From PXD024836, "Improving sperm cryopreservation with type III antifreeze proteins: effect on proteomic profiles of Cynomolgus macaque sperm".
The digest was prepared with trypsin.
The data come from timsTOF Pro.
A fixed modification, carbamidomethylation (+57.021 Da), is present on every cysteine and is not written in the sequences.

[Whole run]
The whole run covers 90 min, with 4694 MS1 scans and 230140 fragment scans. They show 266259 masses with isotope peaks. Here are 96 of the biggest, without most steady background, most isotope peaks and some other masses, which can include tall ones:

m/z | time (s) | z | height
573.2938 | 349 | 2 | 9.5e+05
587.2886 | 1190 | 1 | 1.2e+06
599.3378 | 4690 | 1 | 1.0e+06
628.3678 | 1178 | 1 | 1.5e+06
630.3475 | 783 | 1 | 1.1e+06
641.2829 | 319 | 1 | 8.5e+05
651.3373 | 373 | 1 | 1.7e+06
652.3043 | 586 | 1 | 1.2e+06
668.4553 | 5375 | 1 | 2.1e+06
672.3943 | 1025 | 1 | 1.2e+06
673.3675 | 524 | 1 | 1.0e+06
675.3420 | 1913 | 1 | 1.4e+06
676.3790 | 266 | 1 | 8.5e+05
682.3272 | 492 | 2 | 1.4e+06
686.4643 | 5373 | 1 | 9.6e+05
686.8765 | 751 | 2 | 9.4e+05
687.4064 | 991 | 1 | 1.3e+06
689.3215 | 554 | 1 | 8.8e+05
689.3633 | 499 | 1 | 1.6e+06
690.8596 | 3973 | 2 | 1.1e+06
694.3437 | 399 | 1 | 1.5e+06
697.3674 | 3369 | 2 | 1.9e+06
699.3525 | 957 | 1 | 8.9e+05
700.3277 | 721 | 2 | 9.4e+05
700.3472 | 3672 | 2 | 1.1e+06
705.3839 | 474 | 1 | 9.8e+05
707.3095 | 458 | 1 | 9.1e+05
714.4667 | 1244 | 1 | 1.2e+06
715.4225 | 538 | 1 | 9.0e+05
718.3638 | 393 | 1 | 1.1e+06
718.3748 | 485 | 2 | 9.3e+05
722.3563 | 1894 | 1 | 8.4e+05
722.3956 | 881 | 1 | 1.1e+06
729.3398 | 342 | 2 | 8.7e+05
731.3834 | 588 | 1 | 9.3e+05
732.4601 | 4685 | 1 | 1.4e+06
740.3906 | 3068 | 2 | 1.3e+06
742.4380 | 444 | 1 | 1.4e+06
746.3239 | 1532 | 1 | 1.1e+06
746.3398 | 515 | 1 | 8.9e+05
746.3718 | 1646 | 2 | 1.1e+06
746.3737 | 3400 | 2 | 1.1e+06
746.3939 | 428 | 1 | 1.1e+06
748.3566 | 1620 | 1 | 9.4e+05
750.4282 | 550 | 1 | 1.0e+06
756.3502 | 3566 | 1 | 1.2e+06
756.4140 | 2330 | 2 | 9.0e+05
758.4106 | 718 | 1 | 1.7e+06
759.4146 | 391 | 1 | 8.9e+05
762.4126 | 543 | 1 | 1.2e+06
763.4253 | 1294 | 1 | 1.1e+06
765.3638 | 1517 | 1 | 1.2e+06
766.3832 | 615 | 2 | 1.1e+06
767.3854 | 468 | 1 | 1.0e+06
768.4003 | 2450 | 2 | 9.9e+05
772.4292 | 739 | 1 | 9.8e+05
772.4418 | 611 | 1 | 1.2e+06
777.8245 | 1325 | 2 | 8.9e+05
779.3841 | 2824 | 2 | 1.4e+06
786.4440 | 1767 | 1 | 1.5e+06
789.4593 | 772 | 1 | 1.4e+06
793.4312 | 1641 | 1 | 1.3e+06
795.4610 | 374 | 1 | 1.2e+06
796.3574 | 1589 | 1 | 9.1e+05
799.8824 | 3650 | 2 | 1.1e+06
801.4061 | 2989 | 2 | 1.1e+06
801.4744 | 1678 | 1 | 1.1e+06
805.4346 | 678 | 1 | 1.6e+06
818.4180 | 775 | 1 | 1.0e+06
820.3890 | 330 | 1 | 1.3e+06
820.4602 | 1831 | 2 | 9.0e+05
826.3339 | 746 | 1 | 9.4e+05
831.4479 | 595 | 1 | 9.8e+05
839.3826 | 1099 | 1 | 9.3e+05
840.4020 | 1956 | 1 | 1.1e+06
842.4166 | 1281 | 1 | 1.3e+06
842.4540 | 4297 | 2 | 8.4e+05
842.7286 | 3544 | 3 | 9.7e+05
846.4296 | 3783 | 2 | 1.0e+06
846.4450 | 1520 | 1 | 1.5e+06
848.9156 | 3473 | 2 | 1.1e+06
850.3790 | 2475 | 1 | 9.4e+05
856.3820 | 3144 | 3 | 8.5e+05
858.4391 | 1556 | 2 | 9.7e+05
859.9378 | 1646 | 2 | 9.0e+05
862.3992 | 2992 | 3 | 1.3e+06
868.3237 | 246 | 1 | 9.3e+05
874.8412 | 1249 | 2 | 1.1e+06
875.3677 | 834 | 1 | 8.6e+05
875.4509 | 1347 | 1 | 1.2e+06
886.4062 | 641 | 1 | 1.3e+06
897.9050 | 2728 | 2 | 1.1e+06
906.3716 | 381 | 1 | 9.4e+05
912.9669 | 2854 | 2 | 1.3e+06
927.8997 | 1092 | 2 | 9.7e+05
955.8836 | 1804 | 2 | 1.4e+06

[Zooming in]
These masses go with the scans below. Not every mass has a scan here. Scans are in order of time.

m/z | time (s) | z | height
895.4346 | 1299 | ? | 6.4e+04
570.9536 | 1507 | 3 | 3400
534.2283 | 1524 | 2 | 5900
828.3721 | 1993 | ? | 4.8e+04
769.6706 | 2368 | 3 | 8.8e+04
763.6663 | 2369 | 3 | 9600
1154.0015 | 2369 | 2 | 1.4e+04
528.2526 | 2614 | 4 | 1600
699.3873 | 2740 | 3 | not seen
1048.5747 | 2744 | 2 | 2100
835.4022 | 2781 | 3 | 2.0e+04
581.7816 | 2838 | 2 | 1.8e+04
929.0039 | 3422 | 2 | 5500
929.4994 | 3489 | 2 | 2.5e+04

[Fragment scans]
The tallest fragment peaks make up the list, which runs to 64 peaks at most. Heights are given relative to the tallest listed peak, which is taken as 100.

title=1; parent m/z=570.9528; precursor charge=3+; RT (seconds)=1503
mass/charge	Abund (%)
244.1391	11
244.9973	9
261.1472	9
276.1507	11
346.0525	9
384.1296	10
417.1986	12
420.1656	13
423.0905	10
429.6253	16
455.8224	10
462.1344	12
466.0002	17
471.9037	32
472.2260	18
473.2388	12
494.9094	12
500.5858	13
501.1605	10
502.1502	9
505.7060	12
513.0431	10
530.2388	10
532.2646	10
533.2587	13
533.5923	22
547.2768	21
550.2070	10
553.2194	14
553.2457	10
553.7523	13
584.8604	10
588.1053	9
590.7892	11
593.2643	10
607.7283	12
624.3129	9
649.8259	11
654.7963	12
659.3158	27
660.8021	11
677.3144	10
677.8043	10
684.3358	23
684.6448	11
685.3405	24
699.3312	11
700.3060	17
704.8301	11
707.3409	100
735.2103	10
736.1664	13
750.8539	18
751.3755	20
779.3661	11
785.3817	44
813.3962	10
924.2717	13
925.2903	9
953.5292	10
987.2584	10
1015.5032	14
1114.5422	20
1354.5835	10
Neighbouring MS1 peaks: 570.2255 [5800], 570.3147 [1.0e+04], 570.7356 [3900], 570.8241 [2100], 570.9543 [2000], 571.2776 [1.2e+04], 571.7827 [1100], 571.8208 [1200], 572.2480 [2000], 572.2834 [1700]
ID: IPSPTTTDLTHQNTGK
Chance of being right: 90%
Peaks accounted for: 707.34 = y13^2+; 785.38 = y7; 684.34 = y6; 533.59 = y15^3+ iso1; 547.28 = y5; 1114.54 = y10; 750.85 = y14^2+; 533.26 = y15^3+; 649.83 = y12-H2O^2+; 813.40 = b8

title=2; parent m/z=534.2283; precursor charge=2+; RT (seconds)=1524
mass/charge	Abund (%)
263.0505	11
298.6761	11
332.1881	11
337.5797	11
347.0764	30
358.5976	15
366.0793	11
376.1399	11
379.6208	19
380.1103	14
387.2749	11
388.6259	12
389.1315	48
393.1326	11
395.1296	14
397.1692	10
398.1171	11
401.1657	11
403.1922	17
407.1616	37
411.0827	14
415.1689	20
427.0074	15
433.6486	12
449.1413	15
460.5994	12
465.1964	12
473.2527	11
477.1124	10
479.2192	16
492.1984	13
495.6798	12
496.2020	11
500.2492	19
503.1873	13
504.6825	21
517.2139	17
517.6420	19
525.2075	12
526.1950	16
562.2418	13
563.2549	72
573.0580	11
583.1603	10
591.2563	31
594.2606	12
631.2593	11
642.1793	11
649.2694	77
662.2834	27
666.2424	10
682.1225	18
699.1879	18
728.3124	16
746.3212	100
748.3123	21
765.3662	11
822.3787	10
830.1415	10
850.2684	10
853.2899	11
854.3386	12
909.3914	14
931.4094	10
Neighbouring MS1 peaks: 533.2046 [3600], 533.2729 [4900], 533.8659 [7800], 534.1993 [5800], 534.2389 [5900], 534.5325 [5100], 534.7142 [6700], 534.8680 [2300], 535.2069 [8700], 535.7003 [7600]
ID: SAYPSFCVH
Chance of being right: 99%
Peaks accounted for: 746.32 = y6; 649.27 = y5; 591.26 = internal-PSFCV; 415.17 = y3; 728.31 = y6-H2O; 909.39 = y7; 562.24 = y4; 631.26 = y5-H2O

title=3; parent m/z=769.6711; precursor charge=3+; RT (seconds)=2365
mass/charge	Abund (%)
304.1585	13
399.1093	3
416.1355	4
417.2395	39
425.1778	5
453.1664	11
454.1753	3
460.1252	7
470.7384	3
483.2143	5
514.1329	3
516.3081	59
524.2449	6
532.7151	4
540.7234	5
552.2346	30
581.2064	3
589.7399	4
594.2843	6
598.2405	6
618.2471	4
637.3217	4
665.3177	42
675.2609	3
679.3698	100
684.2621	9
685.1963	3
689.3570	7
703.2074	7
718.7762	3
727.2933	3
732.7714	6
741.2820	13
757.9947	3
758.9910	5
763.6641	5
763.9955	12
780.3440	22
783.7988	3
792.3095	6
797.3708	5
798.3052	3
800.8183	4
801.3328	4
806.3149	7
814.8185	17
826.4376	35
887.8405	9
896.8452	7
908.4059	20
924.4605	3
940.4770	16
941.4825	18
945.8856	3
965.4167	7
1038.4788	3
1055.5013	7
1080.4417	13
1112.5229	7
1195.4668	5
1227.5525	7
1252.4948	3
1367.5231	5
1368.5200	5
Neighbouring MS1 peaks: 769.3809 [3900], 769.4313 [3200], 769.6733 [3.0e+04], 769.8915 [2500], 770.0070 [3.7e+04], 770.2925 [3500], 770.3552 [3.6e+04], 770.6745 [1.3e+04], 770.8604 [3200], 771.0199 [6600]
ID: ADEHVIDQGDDGDNFYVIER
Chance of being right: 99%
Peaks accounted for: 679.37 = y5; 516.31 = y4; 665.32 = b6; 417.24 = y3; 826.44 = y6; 552.23 = b5; 780.34 = b7; 908.41 = b8; 941.48 = y7 iso1; 814.82 = b15^2+; 940.48 = y7; 741.28 = b14^2+; 304.16 = y2; 1080.44 = b10; 764.00 = precursor-NH3^3+; 453.17 = b4; 684.26 = b13^2+; 887.84 = b16-NH3^2+; 1112.52 = y9; 1055.50 = y8; 965.42 = b9; 1227.55 = y10; 524.24 = internal-NFYV; 598.24 = b11^2+; 732.77 = b14-NH3^2+; 1195.47 = b11; 483.21 = b9^2+; 540.72 = b10^2+; 763.66 = precursor-H2O^3+; 1368.52 = b13 iso1; 1367.52 = b13; 425.18 = internal-NFY; 416.14 = internal-DQGD; 637.32 = a6; 675.26 = b13-H2O^2+; 1038.48 = y8-NH3; 945.89 = b17^2+; 470.74 = y7^2+; 1252.49 = b12

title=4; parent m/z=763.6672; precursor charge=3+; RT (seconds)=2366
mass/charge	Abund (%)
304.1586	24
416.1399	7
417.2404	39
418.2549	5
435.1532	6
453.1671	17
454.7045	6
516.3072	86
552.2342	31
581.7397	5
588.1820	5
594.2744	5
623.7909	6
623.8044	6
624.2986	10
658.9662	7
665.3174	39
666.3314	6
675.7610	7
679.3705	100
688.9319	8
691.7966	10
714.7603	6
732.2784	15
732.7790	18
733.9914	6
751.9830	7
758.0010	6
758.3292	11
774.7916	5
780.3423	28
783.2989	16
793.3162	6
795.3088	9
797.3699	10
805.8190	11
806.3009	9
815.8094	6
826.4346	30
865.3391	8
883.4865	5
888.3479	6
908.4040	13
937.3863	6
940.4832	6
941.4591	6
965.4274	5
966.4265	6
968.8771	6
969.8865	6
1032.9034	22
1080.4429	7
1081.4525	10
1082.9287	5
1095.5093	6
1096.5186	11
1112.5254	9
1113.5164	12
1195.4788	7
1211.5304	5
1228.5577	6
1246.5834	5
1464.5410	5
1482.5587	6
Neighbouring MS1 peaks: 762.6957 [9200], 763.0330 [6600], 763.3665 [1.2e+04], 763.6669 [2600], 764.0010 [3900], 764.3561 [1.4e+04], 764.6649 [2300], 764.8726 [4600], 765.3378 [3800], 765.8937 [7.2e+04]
Relative to scan 3, the neutral mass is about 18.01 Da lighter. The peaks in common include that scan's b10, y2, y3, y4, y5, y6, y7 and y9. Shifted by that mass, divided by the ion's charge: that scan's b14^2+ to 732.28, b15^2+ to 805.82.
ID: ADEHVIDQGDD(-h2o)GDNFYVIER
Chance of being right: 60%
Lower-ranked matches: ADEHVIDQGDDGD(-h2o)NFYVIER - 15%; ADEHVIDQGD(-h2o)DGDNFYVIER - 10%
Positional isomers that this scan does not fully resolve.
Peaks accounted for (best match): 679.37 = y5; 516.31 = y4; 665.32 = b6; 417.24 = y3; 552.23 = b5; 826.43 = y6; 780.34 = b7; 304.16 = y2; 732.78 = b14^2+ iso1; 453.17 = b4; 732.28 = b14^2+; 908.40 = b8; 805.82 = b15^2+; 1112.53 = y9; 1080.44 = b10; 435.15 = b4-H2O; 940.48 = y7; 966.43 = b9 iso1; 1095.51 = y9-NH3; 454.70 = b8^2+; 965.43 = b9

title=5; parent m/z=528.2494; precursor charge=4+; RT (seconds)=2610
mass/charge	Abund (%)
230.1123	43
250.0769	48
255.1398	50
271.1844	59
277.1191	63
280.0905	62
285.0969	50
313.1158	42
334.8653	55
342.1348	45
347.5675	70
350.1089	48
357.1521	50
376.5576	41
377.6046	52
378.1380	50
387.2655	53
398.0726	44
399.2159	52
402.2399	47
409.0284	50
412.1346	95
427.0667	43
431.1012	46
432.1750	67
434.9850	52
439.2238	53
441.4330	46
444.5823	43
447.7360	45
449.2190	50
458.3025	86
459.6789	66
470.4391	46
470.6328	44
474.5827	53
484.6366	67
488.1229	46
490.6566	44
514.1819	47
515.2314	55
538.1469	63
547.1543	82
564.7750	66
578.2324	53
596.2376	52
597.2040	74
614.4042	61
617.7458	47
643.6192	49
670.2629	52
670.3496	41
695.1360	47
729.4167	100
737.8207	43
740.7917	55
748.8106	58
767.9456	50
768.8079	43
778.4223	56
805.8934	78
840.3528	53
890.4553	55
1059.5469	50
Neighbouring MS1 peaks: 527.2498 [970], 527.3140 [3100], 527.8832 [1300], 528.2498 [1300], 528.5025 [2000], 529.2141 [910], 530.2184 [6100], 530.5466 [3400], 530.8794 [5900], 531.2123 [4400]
ID: DGSAAVHFEHSWGDGVAVLR
Chance of being right: 90%
Peaks accounted for: 729.42 = y7; 458.30 = y4; 614.40 = y6; 748.81 = b14^2+; 890.46 = y16^2+; 387.27 = y3; 1059.55 = y10; 313.12 = b4-H2O

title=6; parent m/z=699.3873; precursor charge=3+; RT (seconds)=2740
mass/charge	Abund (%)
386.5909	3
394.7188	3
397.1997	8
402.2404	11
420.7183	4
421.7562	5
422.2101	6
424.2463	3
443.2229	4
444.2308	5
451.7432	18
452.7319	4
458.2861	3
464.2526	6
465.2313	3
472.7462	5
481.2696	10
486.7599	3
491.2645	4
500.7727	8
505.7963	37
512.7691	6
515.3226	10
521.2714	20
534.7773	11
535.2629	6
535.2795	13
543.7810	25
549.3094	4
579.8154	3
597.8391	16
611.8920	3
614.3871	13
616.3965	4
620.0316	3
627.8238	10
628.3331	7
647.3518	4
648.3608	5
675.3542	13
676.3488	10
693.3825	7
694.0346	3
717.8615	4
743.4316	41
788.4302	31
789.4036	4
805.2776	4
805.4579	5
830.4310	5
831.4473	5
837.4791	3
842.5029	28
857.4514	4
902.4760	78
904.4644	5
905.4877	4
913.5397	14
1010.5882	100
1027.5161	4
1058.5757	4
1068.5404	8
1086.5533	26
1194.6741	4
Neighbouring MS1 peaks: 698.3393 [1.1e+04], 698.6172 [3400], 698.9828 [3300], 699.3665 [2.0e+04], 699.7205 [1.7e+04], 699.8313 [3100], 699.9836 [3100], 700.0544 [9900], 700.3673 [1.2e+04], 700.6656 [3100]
ID: IGNHPGVLNPSPAVEVLQVR
Chance of being right: 99%
Peaks accounted for: 1010.59 = y9; 902.48 = b9; 743.43 = y6; 505.80 = y9^2+; 788.43 = b8; 842.50 = y7; 1086.55 = b11; 543.78 = b11^2+; 451.74 = b9^2+; 597.84 = y11^2+; 913.54 = y8; 535.28 = b11-H2O^2+ iso1; 675.35 = b7; 614.39 = y5; 402.24 = y3; 534.78 = b11-H2O^2+; 627.82 = b13^2+; 481.27 = internal-PGVLN; 515.32 = y4; 1068.54 = b11-H2O; 693.38 = precursor-H2O^3+; 422.21 = b4; 535.26 = b11-NH3^2+; 421.76 = y7^2+; 549.31 = y10^2+; 443.22 = b9-NH3^2+; 647.35 = a7; 1194.67 = y11; 491.26 = b10-H2O^2+; 394.72 = b8^2+

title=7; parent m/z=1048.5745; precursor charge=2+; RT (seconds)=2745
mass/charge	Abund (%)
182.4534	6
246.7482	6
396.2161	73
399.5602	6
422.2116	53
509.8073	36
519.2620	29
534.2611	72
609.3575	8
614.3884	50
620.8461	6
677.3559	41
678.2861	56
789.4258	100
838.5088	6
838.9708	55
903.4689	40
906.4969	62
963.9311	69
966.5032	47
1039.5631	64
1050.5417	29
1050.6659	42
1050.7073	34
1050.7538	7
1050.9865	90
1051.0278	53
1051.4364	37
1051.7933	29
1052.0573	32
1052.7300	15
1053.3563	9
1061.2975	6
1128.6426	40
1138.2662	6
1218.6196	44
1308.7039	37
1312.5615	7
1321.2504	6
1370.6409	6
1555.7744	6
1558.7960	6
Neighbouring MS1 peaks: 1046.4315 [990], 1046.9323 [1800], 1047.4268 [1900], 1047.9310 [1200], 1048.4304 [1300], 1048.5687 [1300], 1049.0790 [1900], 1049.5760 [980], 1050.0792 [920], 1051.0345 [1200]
ID: IGNHPGVLNPSPAVEVLQVR
Chance of being right: 70%
Peaks accounted for: 1039.56 = precursor-H2O^2+; 906.50 = y17^2+; 422.21 = b4; 614.39 = y5; 677.36 = b14^2+; 903.47 = b18-NH3^2+; 1308.70 = y12; 519.26 = b5

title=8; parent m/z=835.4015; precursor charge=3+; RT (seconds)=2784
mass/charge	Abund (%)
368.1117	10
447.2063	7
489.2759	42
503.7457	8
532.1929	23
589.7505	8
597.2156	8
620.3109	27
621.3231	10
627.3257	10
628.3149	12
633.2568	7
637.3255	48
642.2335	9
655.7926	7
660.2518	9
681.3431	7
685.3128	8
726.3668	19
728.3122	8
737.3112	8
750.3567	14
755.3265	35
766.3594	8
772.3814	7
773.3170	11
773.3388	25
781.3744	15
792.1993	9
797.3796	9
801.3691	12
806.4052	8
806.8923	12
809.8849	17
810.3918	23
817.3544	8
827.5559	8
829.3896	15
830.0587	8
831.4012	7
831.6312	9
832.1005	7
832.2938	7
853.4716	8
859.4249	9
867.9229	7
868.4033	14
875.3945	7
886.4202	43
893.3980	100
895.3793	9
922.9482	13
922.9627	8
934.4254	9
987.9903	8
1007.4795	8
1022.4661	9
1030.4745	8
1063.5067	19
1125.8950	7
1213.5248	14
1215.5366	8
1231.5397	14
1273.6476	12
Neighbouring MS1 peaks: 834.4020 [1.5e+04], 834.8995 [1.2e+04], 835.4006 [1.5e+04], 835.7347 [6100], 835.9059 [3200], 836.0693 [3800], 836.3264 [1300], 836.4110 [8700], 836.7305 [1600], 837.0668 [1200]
ID: GGSSGGEGALIGSGGSPLGLGTDMGGSIR
Chance of being right: 90%
Peaks accounted for: 893.40 = y9; 637.33 = y13^2+; 886.42 = b11; 489.28 = y5; 755.33 = b10-H2O; 620.31 = y6; 773.34 = b10; 810.39 = y18^2+ iso1; 532.19 = b7; 1063.51 = y11; 809.88 = y18^2+; 781.37 = y17^2+; 829.39 = precursor-H2O^3+; 1231.54 = b16; 868.40 = b11-H2O; 1213.52 = b16-H2O; 801.37 = y18-NH3^2+; 628.31 = y13-H2O^2+; 1273.65 = y13; 660.25 = b9; 642.23 = b9-H2O; 797.38 = y27^3+; 922.96 = y20^2+; 1030.47 = b13; 503.75 = y10^2+; 447.21 = y9^2+; 772.38 = y17-H2O^2+; 875.39 = y9-H2O

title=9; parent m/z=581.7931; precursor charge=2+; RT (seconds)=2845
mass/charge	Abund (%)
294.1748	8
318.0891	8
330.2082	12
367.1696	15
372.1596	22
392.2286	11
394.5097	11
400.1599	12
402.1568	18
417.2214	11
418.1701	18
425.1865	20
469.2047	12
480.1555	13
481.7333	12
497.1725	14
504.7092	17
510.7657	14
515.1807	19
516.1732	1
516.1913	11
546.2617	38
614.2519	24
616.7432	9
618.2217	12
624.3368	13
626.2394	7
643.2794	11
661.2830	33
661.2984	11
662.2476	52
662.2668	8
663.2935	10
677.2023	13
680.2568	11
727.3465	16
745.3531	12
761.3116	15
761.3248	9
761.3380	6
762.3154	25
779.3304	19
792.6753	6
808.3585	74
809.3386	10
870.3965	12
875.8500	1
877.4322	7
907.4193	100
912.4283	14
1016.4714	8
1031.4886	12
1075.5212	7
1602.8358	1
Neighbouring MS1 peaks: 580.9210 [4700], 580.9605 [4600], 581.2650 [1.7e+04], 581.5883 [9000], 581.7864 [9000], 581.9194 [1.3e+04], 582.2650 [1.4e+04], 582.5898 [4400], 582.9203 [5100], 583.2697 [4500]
ID: unidentified

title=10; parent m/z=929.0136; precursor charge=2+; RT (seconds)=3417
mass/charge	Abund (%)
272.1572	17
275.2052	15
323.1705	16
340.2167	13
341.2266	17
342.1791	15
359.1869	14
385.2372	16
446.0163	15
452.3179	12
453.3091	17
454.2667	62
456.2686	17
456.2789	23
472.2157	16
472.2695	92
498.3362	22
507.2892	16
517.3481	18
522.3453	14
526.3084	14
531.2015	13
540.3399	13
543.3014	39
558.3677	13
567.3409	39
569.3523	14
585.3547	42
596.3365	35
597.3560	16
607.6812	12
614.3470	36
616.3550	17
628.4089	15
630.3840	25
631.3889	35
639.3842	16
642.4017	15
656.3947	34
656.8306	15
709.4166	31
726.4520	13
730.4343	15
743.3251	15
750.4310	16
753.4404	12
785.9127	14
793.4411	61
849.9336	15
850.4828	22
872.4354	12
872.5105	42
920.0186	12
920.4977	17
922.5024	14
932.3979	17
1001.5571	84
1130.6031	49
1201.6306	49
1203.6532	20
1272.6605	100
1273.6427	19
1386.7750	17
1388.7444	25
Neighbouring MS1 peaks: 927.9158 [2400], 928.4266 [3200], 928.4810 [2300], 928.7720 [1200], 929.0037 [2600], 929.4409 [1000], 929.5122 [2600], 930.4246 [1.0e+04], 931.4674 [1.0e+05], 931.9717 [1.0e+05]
ID: SAISLLAAEEEINQLKK
Chance of being right: 99%
Peaks accounted for: 1272.66 = y11; 472.27 = b5; 1001.56 = y8; 454.27 = b5-H2O; 793.44 = y14^2+; 1130.60 = y9; 1201.63 = y10; 585.35 = b6; 872.51 = y7; 567.34 = b6-H2O; 656.39 = b7; 709.42 = b8-H2O; 630.38 = y5; 498.34 = y4-H2O; 920.50 = precursor-NH3^2+; 272.16 = b3; 275.21 = y2; 359.19 = b4; 726.45 = y6-NH3; 920.02 = precursor-H2O^2+

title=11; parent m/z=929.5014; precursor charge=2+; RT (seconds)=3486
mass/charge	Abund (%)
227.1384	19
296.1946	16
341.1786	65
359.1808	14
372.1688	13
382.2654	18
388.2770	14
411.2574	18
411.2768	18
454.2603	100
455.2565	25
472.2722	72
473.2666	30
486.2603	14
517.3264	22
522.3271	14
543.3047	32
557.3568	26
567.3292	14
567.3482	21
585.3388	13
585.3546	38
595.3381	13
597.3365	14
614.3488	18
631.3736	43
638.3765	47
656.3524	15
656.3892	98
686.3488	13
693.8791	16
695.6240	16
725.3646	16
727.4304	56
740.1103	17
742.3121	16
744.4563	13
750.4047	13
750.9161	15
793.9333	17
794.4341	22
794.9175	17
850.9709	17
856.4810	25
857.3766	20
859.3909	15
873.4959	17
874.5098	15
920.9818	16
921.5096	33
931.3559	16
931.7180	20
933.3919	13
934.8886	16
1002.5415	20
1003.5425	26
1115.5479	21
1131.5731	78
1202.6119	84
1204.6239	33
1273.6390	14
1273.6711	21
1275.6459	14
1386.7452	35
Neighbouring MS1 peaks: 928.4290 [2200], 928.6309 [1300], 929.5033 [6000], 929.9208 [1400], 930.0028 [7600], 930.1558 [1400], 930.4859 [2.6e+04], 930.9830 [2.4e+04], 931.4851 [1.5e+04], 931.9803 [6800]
Against scan 10, the neutral mass is about 0.98 Da heavier. Recurring here: scan 10's b5, b6 and b7. Moved by the same mass: that scan's y5 to 631.37, y7 to 873.50, y8 to 1002.54, y9 to 1131.57, y10 to 1202.61.
ID: SAISLLAAEEEINQ(deam)LKK
Chance of being right: 65%
Lower-ranked matches: SAISLLAAEEEIN(deam)QLKK - 5%
Positional isomers that this scan does not fully resolve.
Peaks accounted for (best match): 454.26 = b5-H2O; 656.39 = b7; 1202.61 = y10; 1131.57 = y9; 472.27 = b5; 341.18 = b4-H2O; 727.43 = b8; 638.38 = b7-H2O; 631.37 = y5; 585.35 = b6; 1386.75 = y12; 856.48 = b9; 517.33 = y4; 794.43 = y14^2+ iso1; 567.35 = b6-H2O; 1273.67 = y11; 1002.54 = y8; 614.35 = y5-NH3; 793.93 = y14^2+; 873.50 = y7; 920.98 = precursor-NH3^2+; 693.88 = y12^2+; 750.40 = y13^2+; 744.46 = y6

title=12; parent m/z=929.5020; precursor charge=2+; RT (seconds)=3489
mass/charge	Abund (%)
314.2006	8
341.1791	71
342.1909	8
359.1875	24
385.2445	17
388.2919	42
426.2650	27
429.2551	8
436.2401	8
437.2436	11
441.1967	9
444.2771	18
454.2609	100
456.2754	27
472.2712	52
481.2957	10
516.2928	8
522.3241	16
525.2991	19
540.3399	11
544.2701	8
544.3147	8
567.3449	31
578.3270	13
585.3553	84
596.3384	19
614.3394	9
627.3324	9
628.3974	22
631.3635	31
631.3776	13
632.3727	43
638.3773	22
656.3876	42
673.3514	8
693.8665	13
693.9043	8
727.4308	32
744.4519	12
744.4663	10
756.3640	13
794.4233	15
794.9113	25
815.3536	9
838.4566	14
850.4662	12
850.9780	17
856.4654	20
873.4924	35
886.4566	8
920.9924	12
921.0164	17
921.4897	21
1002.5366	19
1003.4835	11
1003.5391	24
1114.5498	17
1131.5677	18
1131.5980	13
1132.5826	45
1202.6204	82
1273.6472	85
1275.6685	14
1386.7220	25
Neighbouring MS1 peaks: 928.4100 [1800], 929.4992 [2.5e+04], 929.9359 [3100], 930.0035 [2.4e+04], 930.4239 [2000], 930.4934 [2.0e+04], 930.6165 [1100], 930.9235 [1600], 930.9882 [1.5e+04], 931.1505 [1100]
Relative to scan 10, this peptide measures about 0.98 Da heavier. Shared peaks include scan 10's b4, b5, b6 and b7. Shifted by that mass: scan 10's y7 to 873.49, y8 to 1002.54, y9 to 1131.60, y10 to 1202.62, y11 to 1273.65.
ID: SAISLLAAEEEINQ(deam)LKK
Chance of being right: 70%
Lower-ranked matches: SAISLLAAEEEIN(deam)QLKK - 25%
Positional isomers that this scan does not fully resolve.
Peaks accounted for (best match): 454.26 = b5-H2O; 1273.65 = y11; 585.36 = b6; 1202.62 = y10; 341.18 = b4-H2O; 472.27 = b5; 388.29 = y3; 656.39 = b7; 873.49 = y7; 727.43 = b8; 567.34 = b6-H2O; 1386.72 = y12; 359.19 = b4; 1003.54 = y8 iso1; 638.38 = b7-H2O; 628.40 = a7; 921.49 = precursor-NH3^2+ iso1; 856.47 = b9; 1002.54 = y8; 444.28 = a5; 1114.55 = b11; 838.46 = b9-H2O; 1131.60 = y9; 693.87 = y12^2+; 631.38 = y5; 920.99 = precursor-NH3^2+; 850.47 = y15^2+; 744.47 = y6; 614.34 = y5-NH3

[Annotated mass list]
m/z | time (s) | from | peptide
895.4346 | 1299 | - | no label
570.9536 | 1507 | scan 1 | IPSPTTTDLTHQNTGK
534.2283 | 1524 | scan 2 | SAYPSFCVH
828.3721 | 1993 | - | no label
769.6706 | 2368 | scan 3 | ADEHVIDQGDDGDNFYVIER
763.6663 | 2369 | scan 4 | ADEHVIDQGDD(-h2o)GDNFYVIER (site uncertain)
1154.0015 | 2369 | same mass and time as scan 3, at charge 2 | ADEHVIDQGDDGDNFYVIER
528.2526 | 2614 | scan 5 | DGSAAVHFEHSWGDGVAVLR
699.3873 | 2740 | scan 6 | IGNHPGVLNPSPAVEVLQVR
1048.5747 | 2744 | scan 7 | IGNHPGVLNPSPAVEVLQVR (uncertain)
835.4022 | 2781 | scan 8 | GGSSGGEGALIGSGGSPLGLGTDMGGSIR
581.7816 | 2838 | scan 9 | no label
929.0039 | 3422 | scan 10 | SAISLLAAEEEINQLKK
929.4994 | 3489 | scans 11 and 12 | SAISLLAAEEEINQ(deam)LKK (site uncertain)